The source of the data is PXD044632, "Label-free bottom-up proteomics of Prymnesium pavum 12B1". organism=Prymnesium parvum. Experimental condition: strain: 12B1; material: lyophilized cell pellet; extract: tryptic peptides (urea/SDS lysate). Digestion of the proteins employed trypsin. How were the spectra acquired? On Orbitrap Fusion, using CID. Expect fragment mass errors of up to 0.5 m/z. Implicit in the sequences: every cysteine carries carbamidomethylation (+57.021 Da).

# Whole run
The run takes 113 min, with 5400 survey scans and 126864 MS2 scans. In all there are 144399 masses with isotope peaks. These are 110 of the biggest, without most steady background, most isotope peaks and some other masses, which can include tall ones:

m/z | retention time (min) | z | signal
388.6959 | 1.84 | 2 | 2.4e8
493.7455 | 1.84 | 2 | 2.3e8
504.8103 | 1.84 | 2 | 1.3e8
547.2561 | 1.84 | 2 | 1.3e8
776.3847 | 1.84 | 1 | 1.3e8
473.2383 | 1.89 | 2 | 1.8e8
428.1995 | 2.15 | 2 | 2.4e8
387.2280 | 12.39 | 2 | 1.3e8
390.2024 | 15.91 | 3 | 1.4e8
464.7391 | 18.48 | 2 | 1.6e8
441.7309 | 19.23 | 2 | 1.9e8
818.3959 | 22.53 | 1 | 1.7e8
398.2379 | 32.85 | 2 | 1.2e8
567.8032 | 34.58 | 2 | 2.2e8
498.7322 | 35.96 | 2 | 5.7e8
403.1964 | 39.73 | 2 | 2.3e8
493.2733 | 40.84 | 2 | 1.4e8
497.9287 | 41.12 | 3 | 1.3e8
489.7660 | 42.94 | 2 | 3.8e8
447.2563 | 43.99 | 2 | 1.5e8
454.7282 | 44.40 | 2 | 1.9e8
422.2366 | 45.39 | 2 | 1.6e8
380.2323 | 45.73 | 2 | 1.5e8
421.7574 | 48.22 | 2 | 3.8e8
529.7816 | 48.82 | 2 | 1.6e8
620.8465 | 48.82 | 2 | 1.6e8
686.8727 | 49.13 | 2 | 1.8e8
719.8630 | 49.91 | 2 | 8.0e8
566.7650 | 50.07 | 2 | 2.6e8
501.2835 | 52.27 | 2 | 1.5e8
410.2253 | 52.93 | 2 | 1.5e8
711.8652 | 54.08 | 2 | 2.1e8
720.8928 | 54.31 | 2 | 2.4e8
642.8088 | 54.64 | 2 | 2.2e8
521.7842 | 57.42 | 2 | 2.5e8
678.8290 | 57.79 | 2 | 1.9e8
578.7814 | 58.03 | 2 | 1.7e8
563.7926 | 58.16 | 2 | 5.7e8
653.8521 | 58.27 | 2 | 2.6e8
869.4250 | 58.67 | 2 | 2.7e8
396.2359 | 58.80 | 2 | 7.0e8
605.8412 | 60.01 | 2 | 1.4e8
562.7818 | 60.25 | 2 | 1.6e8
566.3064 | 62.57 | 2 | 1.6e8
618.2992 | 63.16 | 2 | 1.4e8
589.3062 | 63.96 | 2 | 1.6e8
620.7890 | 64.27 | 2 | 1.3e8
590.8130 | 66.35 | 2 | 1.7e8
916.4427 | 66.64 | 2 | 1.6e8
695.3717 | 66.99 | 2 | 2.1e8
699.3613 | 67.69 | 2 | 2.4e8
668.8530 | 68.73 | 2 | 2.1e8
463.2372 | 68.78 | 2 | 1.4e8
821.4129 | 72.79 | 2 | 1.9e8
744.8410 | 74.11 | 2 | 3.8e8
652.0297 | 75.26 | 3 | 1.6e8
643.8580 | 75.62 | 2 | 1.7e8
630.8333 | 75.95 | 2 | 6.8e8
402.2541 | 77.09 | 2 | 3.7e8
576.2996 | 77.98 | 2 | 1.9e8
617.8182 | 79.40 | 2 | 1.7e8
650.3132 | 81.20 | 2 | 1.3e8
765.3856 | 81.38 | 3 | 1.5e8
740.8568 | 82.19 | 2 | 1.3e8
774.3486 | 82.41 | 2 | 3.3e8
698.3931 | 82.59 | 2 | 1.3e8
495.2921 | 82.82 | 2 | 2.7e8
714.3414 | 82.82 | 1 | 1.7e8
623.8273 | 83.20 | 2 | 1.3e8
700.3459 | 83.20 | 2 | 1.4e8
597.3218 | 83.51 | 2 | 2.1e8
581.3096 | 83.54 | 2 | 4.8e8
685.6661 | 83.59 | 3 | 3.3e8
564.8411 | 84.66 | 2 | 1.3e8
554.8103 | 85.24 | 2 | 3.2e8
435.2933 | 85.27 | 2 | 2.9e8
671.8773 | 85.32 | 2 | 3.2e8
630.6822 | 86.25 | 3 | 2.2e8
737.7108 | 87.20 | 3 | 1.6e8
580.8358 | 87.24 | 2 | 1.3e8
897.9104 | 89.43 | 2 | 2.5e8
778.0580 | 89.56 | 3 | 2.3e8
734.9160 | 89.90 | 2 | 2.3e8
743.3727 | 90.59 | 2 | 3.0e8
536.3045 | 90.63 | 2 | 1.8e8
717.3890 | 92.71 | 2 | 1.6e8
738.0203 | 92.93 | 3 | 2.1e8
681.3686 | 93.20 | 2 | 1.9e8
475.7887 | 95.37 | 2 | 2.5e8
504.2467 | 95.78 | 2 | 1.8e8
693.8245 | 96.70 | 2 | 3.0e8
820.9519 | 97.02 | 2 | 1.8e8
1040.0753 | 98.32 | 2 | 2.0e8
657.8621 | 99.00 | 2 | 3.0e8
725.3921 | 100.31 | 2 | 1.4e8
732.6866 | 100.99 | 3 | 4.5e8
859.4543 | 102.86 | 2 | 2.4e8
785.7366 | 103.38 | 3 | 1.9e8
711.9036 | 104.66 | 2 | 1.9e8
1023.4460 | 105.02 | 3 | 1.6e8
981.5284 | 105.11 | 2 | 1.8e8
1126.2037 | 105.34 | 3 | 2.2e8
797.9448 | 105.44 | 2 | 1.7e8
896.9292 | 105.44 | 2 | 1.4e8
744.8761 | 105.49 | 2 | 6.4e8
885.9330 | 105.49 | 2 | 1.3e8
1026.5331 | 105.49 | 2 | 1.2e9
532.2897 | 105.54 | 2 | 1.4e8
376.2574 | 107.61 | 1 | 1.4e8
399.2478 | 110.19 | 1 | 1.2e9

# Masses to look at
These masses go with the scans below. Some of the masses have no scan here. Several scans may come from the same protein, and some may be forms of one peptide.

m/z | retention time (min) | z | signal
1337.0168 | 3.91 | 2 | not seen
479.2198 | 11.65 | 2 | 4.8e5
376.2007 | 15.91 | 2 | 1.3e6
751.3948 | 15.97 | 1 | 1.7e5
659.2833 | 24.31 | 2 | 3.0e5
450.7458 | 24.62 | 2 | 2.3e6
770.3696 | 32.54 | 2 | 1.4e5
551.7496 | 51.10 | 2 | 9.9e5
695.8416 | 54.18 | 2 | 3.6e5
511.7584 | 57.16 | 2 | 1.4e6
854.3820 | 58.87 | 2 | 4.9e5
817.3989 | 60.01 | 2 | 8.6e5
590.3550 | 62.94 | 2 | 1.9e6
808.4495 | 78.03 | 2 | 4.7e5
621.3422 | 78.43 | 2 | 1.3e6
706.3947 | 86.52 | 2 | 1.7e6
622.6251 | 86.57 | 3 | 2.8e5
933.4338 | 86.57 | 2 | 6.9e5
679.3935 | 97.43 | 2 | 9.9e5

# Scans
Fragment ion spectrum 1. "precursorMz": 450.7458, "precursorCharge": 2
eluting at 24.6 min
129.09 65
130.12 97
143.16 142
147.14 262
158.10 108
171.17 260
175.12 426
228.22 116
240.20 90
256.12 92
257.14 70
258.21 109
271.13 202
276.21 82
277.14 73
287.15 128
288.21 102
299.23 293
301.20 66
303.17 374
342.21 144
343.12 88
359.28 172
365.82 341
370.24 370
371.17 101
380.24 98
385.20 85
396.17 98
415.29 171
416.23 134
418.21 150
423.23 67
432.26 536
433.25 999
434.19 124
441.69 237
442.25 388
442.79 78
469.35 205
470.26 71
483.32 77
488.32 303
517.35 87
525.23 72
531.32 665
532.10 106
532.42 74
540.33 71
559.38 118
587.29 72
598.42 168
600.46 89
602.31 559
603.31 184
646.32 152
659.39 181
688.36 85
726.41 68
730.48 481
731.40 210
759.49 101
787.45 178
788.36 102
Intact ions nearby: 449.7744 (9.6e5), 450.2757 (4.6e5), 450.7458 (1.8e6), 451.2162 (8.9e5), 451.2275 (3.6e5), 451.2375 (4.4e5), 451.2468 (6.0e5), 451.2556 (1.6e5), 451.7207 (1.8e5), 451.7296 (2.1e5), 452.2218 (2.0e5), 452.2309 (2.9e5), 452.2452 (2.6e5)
Assignment: LGGAAVEGAR
Match confidence: 0.99
From: Parahox neighbor (AB1Y20_014783, A0AB34IBV9)
Fragment matches: 531.32 -> y5, 602.31 -> y6, 432.26 -> y4, 730.48 -> y8, 175.12 -> y1, 303.17 -> y3, 370.24 -> b5, 365.82 -> y8 2+, 299.23 -> b4, 171.17 -> b2, 441.69 -> p-H2O 2+, 731.40 -> y8 isotope, 469.35 -> b6, 271.13 -> a4, 603.31 -> y6 isotope, 787.45 -> y9, 598.42 -> b7, 143.16 -> a2, 228.22 -> b3, 158.10 -> y1-NH3, 788.36 -> y9 isotope, 371.17 -> b5 isotope, 470.26 -> b6 isotope, 726.41 -> b9

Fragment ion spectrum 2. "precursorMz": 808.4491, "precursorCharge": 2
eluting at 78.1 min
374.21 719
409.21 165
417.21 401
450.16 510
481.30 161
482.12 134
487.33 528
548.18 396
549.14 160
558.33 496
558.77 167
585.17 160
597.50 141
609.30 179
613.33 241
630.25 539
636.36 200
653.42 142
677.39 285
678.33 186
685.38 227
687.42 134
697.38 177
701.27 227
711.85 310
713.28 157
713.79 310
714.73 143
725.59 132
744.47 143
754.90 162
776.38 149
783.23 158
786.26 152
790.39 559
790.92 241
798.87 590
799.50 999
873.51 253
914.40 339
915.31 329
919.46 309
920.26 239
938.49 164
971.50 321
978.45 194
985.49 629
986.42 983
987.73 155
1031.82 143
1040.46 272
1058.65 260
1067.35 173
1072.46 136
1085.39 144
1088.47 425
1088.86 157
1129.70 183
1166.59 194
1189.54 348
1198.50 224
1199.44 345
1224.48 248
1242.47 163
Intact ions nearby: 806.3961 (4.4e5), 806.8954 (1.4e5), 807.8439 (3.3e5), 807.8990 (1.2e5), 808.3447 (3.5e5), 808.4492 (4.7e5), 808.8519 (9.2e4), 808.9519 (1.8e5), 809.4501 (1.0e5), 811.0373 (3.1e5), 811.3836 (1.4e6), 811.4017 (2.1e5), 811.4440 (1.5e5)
Assignment: IVTITGSAESVAIAQR
Match confidence: 0.99
From: K Homology domain-containing protein (AB1Y20_010842, A0AB34IPN5)
Fragment matches: 799.50 -> p-H2O 2+, 374.21 -> y3, 487.33 -> y4, 558.33 -> y5, 1088.47 -> y11, 1189.54 -> y12, 1040.46 -> b11-H2O, 1058.65 -> b11, 873.51 -> y8, 1129.70 -> b12, 409.21 -> b4-H2O, 744.47 -> y7

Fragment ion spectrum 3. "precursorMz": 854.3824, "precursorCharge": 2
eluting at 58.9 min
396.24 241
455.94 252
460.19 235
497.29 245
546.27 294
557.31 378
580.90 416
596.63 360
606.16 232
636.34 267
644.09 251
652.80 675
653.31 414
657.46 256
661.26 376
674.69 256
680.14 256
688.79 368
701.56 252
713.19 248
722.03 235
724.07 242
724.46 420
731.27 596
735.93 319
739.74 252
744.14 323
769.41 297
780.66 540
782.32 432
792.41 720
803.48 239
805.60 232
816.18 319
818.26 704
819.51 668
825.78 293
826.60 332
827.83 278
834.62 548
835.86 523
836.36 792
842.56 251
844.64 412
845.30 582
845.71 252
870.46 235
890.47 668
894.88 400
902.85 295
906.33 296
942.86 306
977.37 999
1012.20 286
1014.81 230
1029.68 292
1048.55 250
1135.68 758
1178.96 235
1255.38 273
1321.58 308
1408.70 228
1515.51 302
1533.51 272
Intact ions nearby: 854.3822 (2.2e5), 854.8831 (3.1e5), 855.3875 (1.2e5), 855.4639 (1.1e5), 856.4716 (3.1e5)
Assignment: LDASDASASASADEIER
Match confidence: 0.99
From: Golgi SNAP receptor complex member 1 (AB1Y20_007197, A0AB34IUA6)
Fragment matches: 977.37 -> y9, 818.26 -> b9, 819.51 -> y7, 890.47 -> y8, 731.27 -> b8, 845.30 -> p-H2O 2+, 661.26 -> y5, 1321.58 -> y13, 546.27 -> y4, 1533.51 -> b16, 1048.55 -> y10, 713.19 -> b8-H2O, 1408.70 -> y14

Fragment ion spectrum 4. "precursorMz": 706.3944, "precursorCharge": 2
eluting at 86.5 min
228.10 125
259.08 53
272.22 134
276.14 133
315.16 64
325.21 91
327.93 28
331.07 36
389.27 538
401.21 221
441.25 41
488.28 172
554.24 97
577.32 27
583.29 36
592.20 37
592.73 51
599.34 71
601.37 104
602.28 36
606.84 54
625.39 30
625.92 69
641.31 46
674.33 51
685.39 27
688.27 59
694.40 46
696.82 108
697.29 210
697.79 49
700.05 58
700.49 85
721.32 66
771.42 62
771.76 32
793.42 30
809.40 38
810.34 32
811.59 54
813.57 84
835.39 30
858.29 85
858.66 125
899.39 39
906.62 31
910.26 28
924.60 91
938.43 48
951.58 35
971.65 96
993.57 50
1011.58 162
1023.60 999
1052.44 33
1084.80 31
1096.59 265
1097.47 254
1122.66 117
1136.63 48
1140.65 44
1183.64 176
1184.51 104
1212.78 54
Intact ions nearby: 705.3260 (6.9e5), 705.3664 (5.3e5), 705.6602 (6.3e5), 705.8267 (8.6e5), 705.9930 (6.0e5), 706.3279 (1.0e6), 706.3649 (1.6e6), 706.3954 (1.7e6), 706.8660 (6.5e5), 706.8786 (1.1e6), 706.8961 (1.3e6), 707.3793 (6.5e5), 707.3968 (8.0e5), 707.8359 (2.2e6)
Assignment: AQQLISAVLSEPR
Match confidence: 0.99
From: K Homology domain-containing protein (AB1Y20_010842, A0AB34IPN5)
Fragment matches: 401.21 -> y3, 697.29 -> p-H2O 2+, 488.28 -> y4, 1011.58 -> b10, 272.22 -> y2, 858.66 -> y8, 1122.66 -> b11-H2O, 601.37 -> y5, 554.24 -> b5, 971.65 -> y9, 924.60 -> b9, 700.49 -> y6, 771.42 -> y7, 606.84 -> y11 2+, 1212.78 -> y11, 811.59 -> b8, 993.57 -> b10-H2O, 694.40 -> b7-H2O, 641.31 -> b6, 1140.65 -> b11, 441.25 -> b4, 602.28 -> y5 isotope, 583.29 -> y5-H2O, 1084.80 -> y10, 906.62 -> b9-H2O, 793.42 -> b8-H2O

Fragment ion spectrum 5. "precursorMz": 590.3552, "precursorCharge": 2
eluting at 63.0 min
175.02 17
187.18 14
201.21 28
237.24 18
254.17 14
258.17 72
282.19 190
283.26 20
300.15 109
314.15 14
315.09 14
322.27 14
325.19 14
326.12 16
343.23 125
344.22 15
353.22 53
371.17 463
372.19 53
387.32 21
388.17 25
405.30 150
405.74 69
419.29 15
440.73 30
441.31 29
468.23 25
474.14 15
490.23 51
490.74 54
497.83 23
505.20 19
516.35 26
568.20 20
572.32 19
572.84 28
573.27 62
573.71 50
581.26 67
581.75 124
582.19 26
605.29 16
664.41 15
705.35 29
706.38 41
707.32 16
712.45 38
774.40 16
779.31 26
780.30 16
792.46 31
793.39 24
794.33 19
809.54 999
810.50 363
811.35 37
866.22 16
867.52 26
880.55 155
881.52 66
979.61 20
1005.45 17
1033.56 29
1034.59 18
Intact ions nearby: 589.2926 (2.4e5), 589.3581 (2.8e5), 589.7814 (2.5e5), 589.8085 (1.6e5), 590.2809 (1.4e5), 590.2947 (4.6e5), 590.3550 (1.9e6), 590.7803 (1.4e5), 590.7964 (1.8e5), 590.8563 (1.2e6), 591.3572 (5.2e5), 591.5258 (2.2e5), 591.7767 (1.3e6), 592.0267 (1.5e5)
Assignment: LSVAPPVQQIK
Match confidence: 0.99
From: K Homology domain-containing protein (AB1Y20_010842, A0AB34IPN5)
Fragment matches: 809.54 -> y7, 371.17 -> b4, 810.50 -> y7 isotope, 282.19 -> b3-H2O, 880.55 -> y8, 405.30 -> y7 2+, 343.23 -> a4, 300.15 -> b3, 881.52 -> y8 isotope, 353.22 -> b4-H2O, 372.19 -> b4 isotope, 712.45 -> y6, 440.73 -> y8 2+, 1033.56 -> b10, 201.21 -> b2, 516.35 -> y4, 468.23 -> b5, 388.17 -> y3, 979.61 -> y9, 1034.59 -> b10 isotope, 664.41 -> b7

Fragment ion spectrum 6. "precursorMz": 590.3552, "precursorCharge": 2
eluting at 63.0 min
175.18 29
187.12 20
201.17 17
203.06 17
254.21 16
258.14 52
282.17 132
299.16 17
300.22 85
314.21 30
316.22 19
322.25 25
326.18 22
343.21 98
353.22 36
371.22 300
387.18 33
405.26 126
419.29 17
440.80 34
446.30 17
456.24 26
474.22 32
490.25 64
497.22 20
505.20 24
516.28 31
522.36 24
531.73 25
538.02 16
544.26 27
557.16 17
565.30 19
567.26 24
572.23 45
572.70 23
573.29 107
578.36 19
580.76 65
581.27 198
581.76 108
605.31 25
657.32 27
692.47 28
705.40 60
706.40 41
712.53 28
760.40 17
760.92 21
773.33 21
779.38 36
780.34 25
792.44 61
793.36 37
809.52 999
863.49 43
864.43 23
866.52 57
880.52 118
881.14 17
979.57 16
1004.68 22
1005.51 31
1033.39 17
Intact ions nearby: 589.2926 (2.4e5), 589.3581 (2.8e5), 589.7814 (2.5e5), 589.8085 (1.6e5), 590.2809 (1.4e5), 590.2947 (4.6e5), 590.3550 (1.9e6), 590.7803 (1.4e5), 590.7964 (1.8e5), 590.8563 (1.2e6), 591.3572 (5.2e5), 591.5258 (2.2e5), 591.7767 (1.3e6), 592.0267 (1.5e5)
Same precursor as scan 5 and at about the same time. The peaks in common include scan 5's b3, b4, y4, y6, y7, y7 2+, y8 and y8 2+.
Assignment: LSVAPPVQQIK
Match confidence: 0.99
From: K Homology domain-containing protein (AB1Y20_010842, A0AB34IPN5)
Fragment matches: 809.52 -> y7, 371.22 -> b4, 581.27 -> p-H2O 2+, 282.17 -> b3-H2O, 405.26 -> y7 2+, 880.52 -> y8, 343.21 -> a4, 300.22 -> b3, 490.25 -> y9 2+, 863.49 -> y8-NH3, 353.22 -> b4-H2O, 440.80 -> y8 2+, 516.28 -> y4, 712.53 -> y6, 864.43 -> y8-NH3 isotope, 565.30 -> b6, 201.17 -> b2

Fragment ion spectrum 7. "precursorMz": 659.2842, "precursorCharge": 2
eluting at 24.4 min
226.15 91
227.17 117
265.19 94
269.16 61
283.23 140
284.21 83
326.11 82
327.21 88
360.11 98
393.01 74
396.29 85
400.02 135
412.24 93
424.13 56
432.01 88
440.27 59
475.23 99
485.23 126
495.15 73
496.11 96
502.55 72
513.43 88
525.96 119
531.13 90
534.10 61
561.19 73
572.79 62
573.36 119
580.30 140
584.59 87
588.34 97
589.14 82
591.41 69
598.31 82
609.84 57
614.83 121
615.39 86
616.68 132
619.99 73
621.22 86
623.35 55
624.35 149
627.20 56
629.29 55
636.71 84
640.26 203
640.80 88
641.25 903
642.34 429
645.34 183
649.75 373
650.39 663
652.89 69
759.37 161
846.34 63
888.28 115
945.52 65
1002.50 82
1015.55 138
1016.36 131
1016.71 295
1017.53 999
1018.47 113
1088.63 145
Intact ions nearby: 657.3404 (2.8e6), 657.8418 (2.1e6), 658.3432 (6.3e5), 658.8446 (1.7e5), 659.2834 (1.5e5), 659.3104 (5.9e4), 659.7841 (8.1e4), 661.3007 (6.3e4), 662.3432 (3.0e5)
Assignment: EGEGGGGEGLDGGAR
Match confidence: 0.90
From: MMS19 nucleotide excision repair protein (AB1Y20_013332, A0AB34IKX4)
Fragment matches: 650.39 -> p-H2O 2+, 645.34 -> y7, 1015.55 -> b12, 888.28 -> y10, 475.23 -> y5, 360.11 -> y4, 588.34 -> y6, 412.24 -> b5-H2O, 1002.50 -> y12, 945.52 -> y11, 627.20 -> y7-H2O

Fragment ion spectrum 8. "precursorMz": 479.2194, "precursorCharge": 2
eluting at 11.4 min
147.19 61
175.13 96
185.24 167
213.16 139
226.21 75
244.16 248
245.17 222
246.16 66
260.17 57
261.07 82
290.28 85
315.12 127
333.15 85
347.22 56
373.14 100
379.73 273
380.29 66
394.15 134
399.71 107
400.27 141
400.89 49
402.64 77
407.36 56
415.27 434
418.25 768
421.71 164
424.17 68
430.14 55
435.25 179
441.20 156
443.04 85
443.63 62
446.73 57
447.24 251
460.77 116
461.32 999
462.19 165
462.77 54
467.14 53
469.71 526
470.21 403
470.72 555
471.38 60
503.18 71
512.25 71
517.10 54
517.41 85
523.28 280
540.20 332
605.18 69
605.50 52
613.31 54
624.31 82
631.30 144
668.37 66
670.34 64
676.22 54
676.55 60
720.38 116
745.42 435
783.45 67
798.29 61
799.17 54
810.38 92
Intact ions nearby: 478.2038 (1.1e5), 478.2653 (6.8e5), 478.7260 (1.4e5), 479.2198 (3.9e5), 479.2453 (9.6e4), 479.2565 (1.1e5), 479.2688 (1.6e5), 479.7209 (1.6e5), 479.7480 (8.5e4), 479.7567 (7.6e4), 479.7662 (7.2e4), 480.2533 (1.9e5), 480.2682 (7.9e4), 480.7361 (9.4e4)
Assignment: DPNNVGADR
Match confidence: 0.99
From: K Homology domain-containing protein (AB1Y20_010842, A0AB34IPN5)
Fragment matches: 418.25 -> y4, 745.42 -> y7, 470.21 -> p-H2O 2+, 540.20 -> b5, 523.28 -> b5-NH3, 185.24 -> a2, 421.71 -> y8 2+, 441.20 -> b4, 631.30 -> y6, 400.27 -> y4-H2O, 213.16 -> b2, 373.14 -> y7 2+, 175.13 -> y1, 290.28 -> y2, 517.41 -> y5, 512.25 -> a5, 424.17 -> b4-NH3, 783.45 -> b8, 668.37 -> b7, 613.31 -> y6-H2O

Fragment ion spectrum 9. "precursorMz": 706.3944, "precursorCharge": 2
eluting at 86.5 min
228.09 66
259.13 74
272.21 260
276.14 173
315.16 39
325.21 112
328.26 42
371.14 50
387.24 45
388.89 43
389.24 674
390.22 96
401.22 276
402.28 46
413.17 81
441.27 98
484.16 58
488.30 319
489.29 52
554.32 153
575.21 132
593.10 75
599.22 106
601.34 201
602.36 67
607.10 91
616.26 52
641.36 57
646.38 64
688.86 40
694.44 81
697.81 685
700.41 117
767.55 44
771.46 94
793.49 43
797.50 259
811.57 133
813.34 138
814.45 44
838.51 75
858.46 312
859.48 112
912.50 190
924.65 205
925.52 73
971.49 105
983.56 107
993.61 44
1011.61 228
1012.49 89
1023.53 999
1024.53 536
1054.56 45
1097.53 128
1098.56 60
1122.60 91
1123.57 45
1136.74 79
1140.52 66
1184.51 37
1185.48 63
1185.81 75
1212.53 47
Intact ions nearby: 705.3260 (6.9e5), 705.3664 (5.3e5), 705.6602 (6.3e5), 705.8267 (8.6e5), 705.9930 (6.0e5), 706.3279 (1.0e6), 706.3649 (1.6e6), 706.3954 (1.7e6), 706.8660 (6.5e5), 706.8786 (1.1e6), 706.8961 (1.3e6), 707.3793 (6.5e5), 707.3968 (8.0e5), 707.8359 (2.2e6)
The same precursor as scan 4 and at about the same time. Recurring here: that scan's y3, y4, y5, y6, y7, y8, y9 and y11 2+.
Assignment: AQQLISAVLSEPR
Match confidence: 0.99
From: K Homology domain-containing protein (AB1Y20_010842, A0AB34IPN5)
Fragment matches: 697.81 -> p-H2O 2+, 488.30 -> y4, 858.46 -> y8, 401.22 -> y3, 272.21 -> y2, 1011.61 -> b10, 924.65 -> b9, 601.34 -> y5, 554.32 -> b5, 811.57 -> b8, 700.41 -> y6, 859.48 -> y8 isotope, 983.56 -> a10, 971.49 -> y9, 441.27 -> b4, 771.46 -> y7, 607.10 -> y11 2+, 1122.60 -> b11-H2O, 1012.49 -> b10 isotope, 413.17 -> a4, 694.44 -> b7-H2O, 925.52 -> b9 isotope, 602.36 -> y5 isotope, 1140.52 -> b11, 641.36 -> b6, 489.29 -> y4 isotope, 402.28 -> y3 isotope, 993.61 -> b10-H2O, 793.49 -> b8-H2O, 328.26 -> b3

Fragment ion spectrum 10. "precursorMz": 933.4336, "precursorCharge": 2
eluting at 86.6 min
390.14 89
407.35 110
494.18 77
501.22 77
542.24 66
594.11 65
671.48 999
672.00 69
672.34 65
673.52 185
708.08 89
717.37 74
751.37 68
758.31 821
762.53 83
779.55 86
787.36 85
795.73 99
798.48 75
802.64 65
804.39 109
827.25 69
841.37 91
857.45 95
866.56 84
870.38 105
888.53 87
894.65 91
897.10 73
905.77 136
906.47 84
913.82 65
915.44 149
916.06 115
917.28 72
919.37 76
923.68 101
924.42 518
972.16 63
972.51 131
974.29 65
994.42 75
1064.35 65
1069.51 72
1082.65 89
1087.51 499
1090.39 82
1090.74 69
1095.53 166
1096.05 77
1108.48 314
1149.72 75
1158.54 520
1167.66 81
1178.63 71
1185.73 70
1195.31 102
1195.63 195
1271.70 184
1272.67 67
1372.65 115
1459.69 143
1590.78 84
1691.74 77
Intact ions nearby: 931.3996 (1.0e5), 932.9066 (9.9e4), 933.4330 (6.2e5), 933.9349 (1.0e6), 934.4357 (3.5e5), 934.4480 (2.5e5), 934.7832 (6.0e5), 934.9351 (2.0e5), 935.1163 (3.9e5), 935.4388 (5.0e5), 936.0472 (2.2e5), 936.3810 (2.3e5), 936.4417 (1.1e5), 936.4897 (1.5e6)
Assignment: QFMSTLADDVSPEAAQR
Match confidence: 0.99
From: K Homology domain-containing protein (AB1Y20_010842, A0AB34IPN5)
Fragment matches: 671.48 -> y6, 758.31 -> y7, 1158.54 -> y11, 924.42 -> p-H2O 2+, 1087.51 -> y10, 1108.48 -> b10, 1195.63 -> b11, 1271.70 -> y12, 1459.69 -> y14, 972.51 -> y9, 1372.65 -> y13, 407.35 -> b3, 857.45 -> y8, 894.65 -> b8, 390.14 -> b3-NH3, 779.55 -> b7, 1590.78 -> y15, 762.53 -> b7-NH3, 1090.39 -> b10-H2O, 1691.74 -> b16, 494.18 -> b4, 1069.51 -> y10-H2O, 1178.63 -> b11-NH3, 751.37 -> a7, 1272.67 -> y12 isotope

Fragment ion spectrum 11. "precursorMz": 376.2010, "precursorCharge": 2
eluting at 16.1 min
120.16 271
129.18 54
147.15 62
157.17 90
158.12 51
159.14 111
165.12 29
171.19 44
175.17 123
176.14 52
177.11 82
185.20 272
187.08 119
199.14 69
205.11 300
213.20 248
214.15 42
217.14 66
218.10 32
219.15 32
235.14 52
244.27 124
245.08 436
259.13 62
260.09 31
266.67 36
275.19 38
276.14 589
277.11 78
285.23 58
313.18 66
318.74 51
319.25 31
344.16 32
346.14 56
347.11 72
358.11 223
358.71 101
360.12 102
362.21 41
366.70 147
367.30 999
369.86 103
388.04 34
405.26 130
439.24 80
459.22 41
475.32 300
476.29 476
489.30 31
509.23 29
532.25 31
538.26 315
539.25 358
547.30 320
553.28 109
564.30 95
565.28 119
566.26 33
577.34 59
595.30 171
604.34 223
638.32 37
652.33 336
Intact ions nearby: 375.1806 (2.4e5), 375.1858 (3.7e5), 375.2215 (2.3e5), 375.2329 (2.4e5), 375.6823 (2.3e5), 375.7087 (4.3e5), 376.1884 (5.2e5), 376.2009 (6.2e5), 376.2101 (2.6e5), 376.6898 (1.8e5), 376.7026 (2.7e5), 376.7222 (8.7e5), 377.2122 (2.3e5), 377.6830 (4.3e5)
Assignment: VGGVYEK
Match confidence: 0.99
From: Parahox neighbor (AB1Y20_014783, A0AB34IBV9)
Fragment matches: 367.30 -> p-H2O 2+, 276.14 -> y2, 476.29 -> b5, 652.33 -> y6, 538.26 -> y4, 595.30 -> y5, 157.17 -> b2, 439.24 -> y3, 313.18 -> b4, 259.13 -> y2-NH3, 147.15 -> y1, 285.23 -> a4, 214.15 -> b3

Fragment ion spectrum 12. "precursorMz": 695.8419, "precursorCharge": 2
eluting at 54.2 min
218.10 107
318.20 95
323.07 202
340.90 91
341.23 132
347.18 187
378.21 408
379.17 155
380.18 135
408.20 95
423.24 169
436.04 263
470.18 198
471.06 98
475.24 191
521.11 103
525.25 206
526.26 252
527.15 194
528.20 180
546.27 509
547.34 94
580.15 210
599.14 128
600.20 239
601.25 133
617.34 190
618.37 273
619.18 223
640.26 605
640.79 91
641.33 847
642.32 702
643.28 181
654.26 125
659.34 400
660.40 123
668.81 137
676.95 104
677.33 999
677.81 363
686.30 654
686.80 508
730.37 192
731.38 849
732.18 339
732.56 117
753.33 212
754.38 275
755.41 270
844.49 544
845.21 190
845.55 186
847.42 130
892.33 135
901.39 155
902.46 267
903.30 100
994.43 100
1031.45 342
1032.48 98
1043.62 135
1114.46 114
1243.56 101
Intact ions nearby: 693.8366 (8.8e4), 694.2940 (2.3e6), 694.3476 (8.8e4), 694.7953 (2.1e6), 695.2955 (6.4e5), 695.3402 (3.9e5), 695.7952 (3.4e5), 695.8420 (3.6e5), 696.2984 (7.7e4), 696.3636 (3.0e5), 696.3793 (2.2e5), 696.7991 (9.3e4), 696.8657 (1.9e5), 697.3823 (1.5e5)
Assignment: MADEVLGQAQATR via the M+1 peak
Match confidence: 0.99
From: Golgi SNAP receptor complex member 1 (AB1Y20_007197, A0AB34IUA6)
Fragment matches: 731.38 -> y7, 641.33 -> b6-H2O, 686.30 -> p-H2O 2+, 844.49 -> y8, 546.27 -> b5 or y5, 659.34 -> b6, 475.24 -> y4, 347.18 -> y3, 1043.62 -> b10, 660.40 -> b6 isotope, 1114.46 -> b11, 318.20 -> b3

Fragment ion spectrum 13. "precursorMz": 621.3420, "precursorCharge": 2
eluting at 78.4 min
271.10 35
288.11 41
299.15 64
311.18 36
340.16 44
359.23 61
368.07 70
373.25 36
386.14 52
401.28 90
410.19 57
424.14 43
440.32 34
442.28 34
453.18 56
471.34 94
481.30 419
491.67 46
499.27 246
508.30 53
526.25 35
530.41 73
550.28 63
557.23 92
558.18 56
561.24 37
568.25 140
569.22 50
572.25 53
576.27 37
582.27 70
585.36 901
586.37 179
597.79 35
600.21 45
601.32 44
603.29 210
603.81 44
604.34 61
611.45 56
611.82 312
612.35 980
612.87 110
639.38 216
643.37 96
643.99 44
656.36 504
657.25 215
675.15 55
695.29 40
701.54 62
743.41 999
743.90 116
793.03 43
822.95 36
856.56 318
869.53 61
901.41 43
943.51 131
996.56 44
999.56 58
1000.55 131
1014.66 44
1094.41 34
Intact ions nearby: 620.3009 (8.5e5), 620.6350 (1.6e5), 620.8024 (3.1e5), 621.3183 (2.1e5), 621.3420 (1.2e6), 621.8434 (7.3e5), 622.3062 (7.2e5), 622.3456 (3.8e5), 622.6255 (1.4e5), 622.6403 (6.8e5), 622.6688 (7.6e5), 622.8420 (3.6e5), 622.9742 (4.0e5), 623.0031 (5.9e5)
Assignment: AGLGSLSAPELAR
Match confidence: 0.99
From: Parahox neighbor (AB1Y20_014783, A0AB34IBV9)
Fragment matches: 743.41 -> y7, 612.35 -> p-H2O 2+, 585.36 -> y5, 656.36 -> y6, 481.30 -> b6-H2O, 856.56 -> y8, 499.27 -> b6, 639.38 -> b8-H2O or y6-NH3, 657.25 -> y6 isotope, 568.25 -> b7-H2O or y5-NH3, 1000.55 -> y10, 943.51 -> y9, 471.34 -> a6 or y4-NH3, 557.23 -> y11 2+, 299.15 -> b4, 359.23 -> y3, 386.14 -> b5, 996.56 -> b11, 271.10 -> a4

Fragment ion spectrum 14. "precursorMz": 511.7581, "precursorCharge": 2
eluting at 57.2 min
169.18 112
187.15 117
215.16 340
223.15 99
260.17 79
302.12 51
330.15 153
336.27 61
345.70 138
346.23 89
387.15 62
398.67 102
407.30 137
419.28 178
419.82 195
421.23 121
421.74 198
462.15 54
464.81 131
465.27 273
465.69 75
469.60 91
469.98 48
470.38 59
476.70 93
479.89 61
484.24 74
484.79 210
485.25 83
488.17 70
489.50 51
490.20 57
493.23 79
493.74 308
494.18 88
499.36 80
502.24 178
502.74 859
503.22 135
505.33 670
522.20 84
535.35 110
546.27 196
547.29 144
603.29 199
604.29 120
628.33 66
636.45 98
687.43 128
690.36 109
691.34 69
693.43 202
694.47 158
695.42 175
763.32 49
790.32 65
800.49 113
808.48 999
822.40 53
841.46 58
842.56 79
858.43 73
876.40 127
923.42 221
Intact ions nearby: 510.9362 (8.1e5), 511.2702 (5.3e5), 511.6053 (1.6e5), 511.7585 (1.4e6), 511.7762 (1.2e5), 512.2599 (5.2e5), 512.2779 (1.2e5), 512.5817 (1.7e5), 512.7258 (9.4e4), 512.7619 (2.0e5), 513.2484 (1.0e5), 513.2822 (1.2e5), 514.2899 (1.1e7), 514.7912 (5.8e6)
Assignment: VDDGTQFLK
Match confidence: 0.99
From: K Homology domain-containing protein (AB1Y20_010842, A0AB34IPN5)
Fragment matches: 808.48 -> y7, 502.74 -> p-H2O 2+, 215.16 -> b2, 923.42 -> y8, 693.43 -> y6, 330.15 -> b3, 407.30 -> y3, 876.40 -> b8, 187.15 -> a2, 535.35 -> y4, 636.45 -> y5, 260.17 -> y2, 858.43 -> b8-H2O, 488.17 -> b5, 387.15 -> b4, 302.12 -> a3, 763.32 -> b7

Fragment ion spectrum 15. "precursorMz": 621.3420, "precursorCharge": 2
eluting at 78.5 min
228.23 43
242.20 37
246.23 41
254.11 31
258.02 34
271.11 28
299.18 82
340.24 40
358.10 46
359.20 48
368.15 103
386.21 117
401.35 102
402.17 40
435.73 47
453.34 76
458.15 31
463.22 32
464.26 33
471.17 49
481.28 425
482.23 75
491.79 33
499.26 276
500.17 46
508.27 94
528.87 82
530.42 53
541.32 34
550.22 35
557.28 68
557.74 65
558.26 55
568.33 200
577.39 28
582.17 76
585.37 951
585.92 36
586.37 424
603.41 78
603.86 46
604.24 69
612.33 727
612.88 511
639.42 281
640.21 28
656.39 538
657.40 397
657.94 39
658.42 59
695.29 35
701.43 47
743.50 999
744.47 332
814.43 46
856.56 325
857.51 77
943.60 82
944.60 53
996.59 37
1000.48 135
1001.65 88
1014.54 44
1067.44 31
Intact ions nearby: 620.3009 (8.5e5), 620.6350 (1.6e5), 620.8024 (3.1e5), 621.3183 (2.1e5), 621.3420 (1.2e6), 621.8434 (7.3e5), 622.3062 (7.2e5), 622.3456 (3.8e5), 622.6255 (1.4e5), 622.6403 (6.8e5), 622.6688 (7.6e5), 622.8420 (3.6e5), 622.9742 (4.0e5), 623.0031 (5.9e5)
The same precursor as scan 13 and at about the same time. The peaks in common include that scan's b11, y3, y5, y6, y7, y8, y9 and y10.
Assignment: AGLGSLSAPELAR
Match confidence: 0.99
From: Parahox neighbor (AB1Y20_014783, A0AB34IBV9)
Fragment matches: 743.50 -> y7, 585.37 -> y5, 612.33 -> p-H2O 2+, 656.39 -> y6, 481.28 -> b6-H2O, 744.47 -> y7 isotope, 856.56 -> y8, 639.42 -> b8-H2O or y6-NH3, 499.26 -> b6, 568.33 -> b7-H2O or y5-NH3, 1000.48 -> y10, 386.21 -> b5, 368.15 -> b5-H2O, 1001.65 -> y10 isotope, 299.18 -> b4, 943.60 -> y9, 857.51 -> y8 isotope, 482.23 -> b6-H2O isotope, 944.60 -> y9 isotope, 359.20 -> y3, 500.17 -> b6 isotope, 228.23 -> y2-H2O, 246.23 -> y2, 996.59 -> b11, 242.20 -> b3, 585.92 -> y12 2+, 271.11 -> a4

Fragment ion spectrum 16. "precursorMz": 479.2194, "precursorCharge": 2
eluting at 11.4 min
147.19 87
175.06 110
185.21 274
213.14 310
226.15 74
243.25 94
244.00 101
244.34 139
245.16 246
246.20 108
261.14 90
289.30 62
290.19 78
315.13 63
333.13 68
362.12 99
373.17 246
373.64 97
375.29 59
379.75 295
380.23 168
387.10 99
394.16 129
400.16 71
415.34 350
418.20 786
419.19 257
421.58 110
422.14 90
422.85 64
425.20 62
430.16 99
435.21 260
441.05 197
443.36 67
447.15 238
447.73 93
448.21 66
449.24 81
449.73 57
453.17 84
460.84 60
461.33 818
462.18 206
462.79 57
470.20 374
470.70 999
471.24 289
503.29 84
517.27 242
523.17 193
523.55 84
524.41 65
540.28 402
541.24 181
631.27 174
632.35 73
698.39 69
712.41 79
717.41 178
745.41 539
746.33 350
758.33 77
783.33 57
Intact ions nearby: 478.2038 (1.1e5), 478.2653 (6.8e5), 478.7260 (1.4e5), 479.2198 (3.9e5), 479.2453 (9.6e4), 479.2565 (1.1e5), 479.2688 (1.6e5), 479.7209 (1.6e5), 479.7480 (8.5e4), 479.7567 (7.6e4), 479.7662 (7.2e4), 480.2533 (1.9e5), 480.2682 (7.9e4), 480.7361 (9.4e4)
The same precursor as scan 8 and at about the same time. Shared peaks include scan 8's b8, y1, y2, y4, y5, y6, y7 and y7 2+.
Assignment: DPNNVGADR
Match confidence: 0.99
From: K Homology domain-containing protein (AB1Y20_010842, A0AB34IPN5)
Fragment matches: 470.70 -> p-H2O 2+, 418.20 -> y4, 745.41 -> y7, 540.28 -> b5, 213.14 -> b2, 419.19 -> y4 isotope, 373.17 -> y7 2+, 517.27 -> y5, 441.05 -> b4, 523.17 -> b5-NH3, 541.24 -> b5 isotope, 631.27 -> y6, 175.06 -> y1, 290.19 -> y2, 632.35 -> y6 isotope, 400.16 -> y4-H2O, 783.33 -> b8

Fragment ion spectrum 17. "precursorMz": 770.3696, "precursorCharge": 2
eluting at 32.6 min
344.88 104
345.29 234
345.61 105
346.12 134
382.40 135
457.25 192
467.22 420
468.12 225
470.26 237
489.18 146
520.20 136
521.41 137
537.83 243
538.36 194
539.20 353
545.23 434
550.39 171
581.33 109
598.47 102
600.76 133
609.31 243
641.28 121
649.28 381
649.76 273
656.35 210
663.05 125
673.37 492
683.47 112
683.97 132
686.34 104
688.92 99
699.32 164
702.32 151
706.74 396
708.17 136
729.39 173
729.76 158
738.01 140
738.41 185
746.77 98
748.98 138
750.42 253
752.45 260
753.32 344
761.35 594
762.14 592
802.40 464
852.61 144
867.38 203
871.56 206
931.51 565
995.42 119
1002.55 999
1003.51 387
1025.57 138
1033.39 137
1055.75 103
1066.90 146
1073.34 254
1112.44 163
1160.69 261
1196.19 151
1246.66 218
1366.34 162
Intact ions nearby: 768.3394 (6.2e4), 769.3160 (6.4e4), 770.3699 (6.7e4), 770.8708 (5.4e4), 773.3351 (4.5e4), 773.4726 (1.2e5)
Assignment: LEHSAAEEQAEAVR
Match confidence: 0.99
From: Parahox neighbor (AB1Y20_014783, A0AB34IBV9)
Fragment matches: 1002.55 -> y9, 761.35 -> p-H2O 2+, 931.51 -> y8, 673.37 -> y6, 802.40 -> y7, 545.23 -> y5, 467.22 -> b4, 1003.51 -> y9 isotope, 649.28 -> y12 2+, 1160.69 -> y11, 1073.34 -> y10, 609.31 -> b6, 345.29 -> y3, 656.35 -> y6-NH3, 867.38 -> b8, 538.36 -> b5, 457.25 -> y4-NH3 or y8-H2O 2+, 738.41 -> b7, 520.20 -> b5-H2O, 995.42 -> b9, 581.33 -> a6

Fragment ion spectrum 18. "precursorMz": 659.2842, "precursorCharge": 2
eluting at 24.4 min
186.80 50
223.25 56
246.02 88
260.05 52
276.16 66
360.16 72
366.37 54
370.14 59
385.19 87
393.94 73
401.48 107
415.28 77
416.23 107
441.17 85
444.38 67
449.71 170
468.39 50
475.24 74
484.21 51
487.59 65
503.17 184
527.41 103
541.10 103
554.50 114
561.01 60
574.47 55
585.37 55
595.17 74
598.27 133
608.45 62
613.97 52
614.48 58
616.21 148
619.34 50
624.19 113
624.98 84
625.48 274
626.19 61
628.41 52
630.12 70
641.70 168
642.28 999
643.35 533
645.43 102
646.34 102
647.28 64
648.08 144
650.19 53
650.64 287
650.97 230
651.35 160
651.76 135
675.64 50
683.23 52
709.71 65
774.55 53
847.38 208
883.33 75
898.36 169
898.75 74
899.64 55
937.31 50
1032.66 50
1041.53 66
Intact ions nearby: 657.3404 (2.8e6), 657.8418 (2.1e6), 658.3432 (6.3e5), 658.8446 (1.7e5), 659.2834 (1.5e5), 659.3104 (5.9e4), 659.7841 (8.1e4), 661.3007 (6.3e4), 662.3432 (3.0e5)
The same precursor as scan 7 and at about the same time. Recurring here: that scan's y4, y5 and y7.
Assignment: EGEGGGGEGLDGGAR
Match confidence: 0.90
From: MMS19 nucleotide excision repair protein (AB1Y20_013332, A0AB34IKX4)
Fragment matches: 416.23 -> y9 2+, 645.43 -> y7, 246.02 -> y2, 475.24 -> y5, 360.16 -> y4, 774.55 -> y8

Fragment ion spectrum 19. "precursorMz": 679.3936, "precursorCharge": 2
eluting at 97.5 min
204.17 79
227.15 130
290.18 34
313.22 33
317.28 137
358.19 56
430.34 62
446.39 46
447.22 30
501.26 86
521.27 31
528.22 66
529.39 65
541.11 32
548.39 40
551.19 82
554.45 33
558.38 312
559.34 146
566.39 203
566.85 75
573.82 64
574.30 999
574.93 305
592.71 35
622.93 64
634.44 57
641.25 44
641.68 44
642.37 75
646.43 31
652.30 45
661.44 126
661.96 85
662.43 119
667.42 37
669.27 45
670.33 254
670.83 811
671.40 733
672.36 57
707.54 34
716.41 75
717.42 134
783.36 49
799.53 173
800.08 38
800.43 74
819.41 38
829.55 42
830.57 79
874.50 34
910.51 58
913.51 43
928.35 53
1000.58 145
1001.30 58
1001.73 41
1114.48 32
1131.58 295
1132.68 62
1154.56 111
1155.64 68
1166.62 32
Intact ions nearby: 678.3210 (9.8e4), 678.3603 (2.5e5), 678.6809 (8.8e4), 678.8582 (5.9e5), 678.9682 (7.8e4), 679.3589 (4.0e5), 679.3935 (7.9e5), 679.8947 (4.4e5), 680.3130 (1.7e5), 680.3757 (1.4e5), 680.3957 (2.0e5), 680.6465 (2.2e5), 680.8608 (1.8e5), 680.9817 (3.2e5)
Assignment: LLMSNGAIGAIIGK
Match confidence: 0.99
From: K Homology domain-containing protein (AB1Y20_010842, A0AB34IPN5)
Fragment matches: 670.83 -> p-H2O 2+, 671.40 -> y7, 558.38 -> y6, 1131.58 -> y12, 566.39 -> y12 2+, 799.53 -> y9, 1000.58 -> y11, 317.28 -> y3, 227.15 -> b2, 1154.56 -> b12, 501.26 -> y5, 204.17 -> y2, 800.43 -> b8, 1155.64 -> b12 isotope, 622.93 -> y13 2+, 430.34 -> y4, 1132.68 -> y12 isotope, 910.51 -> b10-H2O, 672.36 -> y7 isotope, 358.19 -> b3, 928.35 -> b10, 783.36 -> b8-NH3, 669.27 -> b7-H2O, 913.51 -> y10

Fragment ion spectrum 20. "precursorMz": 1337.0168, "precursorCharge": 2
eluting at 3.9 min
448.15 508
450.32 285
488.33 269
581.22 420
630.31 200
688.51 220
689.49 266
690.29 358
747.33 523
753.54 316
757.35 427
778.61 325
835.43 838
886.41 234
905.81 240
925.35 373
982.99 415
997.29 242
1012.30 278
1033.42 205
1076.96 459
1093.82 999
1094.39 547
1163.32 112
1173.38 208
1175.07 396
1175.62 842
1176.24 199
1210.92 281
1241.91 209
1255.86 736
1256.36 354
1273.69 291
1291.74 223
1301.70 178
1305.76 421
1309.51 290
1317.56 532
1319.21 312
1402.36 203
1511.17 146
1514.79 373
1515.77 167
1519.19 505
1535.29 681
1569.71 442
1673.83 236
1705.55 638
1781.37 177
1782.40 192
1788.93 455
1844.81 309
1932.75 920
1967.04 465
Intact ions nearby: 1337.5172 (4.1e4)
Assignment: none found

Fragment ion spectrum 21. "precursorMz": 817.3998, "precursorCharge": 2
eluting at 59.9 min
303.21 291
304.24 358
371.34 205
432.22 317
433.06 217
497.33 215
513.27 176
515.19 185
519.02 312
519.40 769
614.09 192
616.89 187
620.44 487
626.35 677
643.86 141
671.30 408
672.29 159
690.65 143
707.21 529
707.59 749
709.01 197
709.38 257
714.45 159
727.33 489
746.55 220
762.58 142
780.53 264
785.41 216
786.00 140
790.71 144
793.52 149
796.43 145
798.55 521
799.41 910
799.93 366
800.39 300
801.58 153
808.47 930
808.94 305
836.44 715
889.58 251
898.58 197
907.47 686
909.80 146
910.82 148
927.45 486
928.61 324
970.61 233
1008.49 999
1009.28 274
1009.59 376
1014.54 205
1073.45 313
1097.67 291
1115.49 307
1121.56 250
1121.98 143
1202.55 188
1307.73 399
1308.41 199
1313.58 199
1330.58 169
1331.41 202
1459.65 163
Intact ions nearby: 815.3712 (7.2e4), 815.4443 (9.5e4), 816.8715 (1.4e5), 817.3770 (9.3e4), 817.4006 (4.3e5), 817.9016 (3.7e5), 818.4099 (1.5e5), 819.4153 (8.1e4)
Assignment: AALAGELTAESTSEQR
Match confidence: 0.99
From: Parahox neighbor (AB1Y20_014783, A0AB34IBV9)
Fragment matches: 1008.49 -> y9, 808.47 -> p-H2O 2+, 519.40 -> y4, 707.59 -> y6, 836.44 -> y7, 907.47 -> y8, 626.35 -> b7, 798.55 -> b9, 727.33 -> b8, 620.44 -> y5, 927.45 -> b10, 1307.73 -> y12, 928.61 -> b10 isotope, 432.22 -> y3, 1115.49 -> b12, 1097.67 -> b12-H2O, 303.21 -> y2, 780.53 -> b9-H2O, 709.38 -> b8-H2O, 1121.56 -> y10, 746.55 -> y14 2+, 1014.54 -> b11, 1313.58 -> b14-H2O, 1202.55 -> b13, 513.27 -> b6, 1459.65 -> b15

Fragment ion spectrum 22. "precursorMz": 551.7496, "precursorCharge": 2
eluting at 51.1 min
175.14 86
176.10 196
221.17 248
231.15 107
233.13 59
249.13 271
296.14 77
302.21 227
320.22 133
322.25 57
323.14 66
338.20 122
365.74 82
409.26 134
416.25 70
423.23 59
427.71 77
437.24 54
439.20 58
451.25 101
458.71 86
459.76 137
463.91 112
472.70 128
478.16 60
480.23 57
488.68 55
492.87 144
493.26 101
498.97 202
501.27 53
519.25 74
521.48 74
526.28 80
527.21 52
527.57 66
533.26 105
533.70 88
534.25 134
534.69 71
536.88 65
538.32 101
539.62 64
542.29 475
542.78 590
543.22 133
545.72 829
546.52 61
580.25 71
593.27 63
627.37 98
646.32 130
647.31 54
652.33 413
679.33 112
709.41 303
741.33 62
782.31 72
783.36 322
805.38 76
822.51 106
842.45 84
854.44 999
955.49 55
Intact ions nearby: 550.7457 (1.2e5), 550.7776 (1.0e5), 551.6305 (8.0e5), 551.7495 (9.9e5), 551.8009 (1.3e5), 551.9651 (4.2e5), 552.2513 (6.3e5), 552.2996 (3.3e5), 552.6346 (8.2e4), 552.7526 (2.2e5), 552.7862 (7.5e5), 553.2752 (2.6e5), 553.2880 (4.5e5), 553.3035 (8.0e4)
Assignment: FTAMNEAYR
Match confidence: 0.99
From: Parahox neighbor (AB1Y20_014783, A0AB34IBV9)
Fragment matches: 854.44 -> y7, 542.78 -> p-H2O 2+, 652.33 -> y5, 783.36 -> y6, 249.13 -> b2, 221.17 -> a2, 302.21 -> b3-H2O, 409.26 -> y3, 320.22 -> b3, 338.20 -> y2, 231.15 -> b2-H2O, 451.25 -> b4, 538.32 -> y4, 175.14 -> y1, 427.71 -> y7 2+, 423.23 -> a4, 955.49 -> y8

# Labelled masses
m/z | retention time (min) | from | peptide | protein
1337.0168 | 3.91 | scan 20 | unknown | -
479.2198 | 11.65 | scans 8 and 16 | DPNNVGADR | K Homology domain-containing protein (A0AB34IPN5)
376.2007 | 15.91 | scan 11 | VGGVYEK | Parahox neighbor (A0AB34IBV9)
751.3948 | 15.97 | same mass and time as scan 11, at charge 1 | VGGVYEK | Parahox neighbor (A0AB34IBV9)
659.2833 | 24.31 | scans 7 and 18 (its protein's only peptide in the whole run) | EGEGGGGEGLDGGAR | MMS19 nucleotide excision repair protein (A0AB34IKX4) (rests on one peptide)
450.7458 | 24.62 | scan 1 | LGGAAVEGAR | Parahox neighbor (A0AB34IBV9)
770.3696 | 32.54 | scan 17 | LEHSAAEEQAEAVR | Parahox neighbor (A0AB34IBV9)
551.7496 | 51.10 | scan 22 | FTAMNEAYR | Parahox neighbor (A0AB34IBV9)
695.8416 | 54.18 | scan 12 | MADEVLGQAQATR via the M+1 peak | Golgi SNAP receptor complex member 1 (A0AB34IUA6)
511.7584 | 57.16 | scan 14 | VDDGTQFLK | K Homology domain-containing protein (A0AB34IPN5)
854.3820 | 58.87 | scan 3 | LDASDASASASADEIER | Golgi SNAP receptor complex member 1 (A0AB34IUA6)
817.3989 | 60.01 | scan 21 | AALAGELTAESTSEQR | Parahox neighbor (A0AB34IBV9)
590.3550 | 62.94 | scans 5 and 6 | LSVAPPVQQIK | K Homology domain-containing protein (A0AB34IPN5)
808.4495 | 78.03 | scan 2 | IVTITGSAESVAIAQR | K Homology domain-containing protein (A0AB34IPN5)
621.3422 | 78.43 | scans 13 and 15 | AGLGSLSAPELAR | Parahox neighbor (A0AB34IBV9)
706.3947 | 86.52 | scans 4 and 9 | AQQLISAVLSEPR | K Homology domain-containing protein (A0AB34IPN5)
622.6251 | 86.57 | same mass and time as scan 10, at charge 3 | QFMSTLADDVSPEAAQR | K Homology domain-containing protein (A0AB34IPN5)
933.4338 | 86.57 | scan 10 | QFMSTLADDVSPEAAQR | K Homology domain-containing protein (A0AB34IPN5)
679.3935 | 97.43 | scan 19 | LLMSNGAIGAIIGK | K Homology domain-containing protein (A0AB34IPN5)

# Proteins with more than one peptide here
- Scans 1, 11, 13, 15, 17, 21 and 22: 6 peptides of Parahox neighbor (AB1Y20_014783, A0AB34IBV9). These scans cover residues 18-24, 74-89, 91-112, 139-152 and 219-228 of its 290 residues.
- Scans 2, 4, 5, 6, 8, 9, 10, 14, 16 and 19: 7 peptides of K Homology domain-containing protein (AB1Y20_010842, A0AB34IPN5). These scans cover residues 30-38, 97-109, 122-135, 188-198, 247-263 and 337-361 of its 445 residues.
- Scans 3 and 12: 2 peptides of Golgi SNAP receptor complex member 1 (AB1Y20_007197, A0AB34IUA6). These scans cover residues 25-41 and 139-151 of its 213 residues.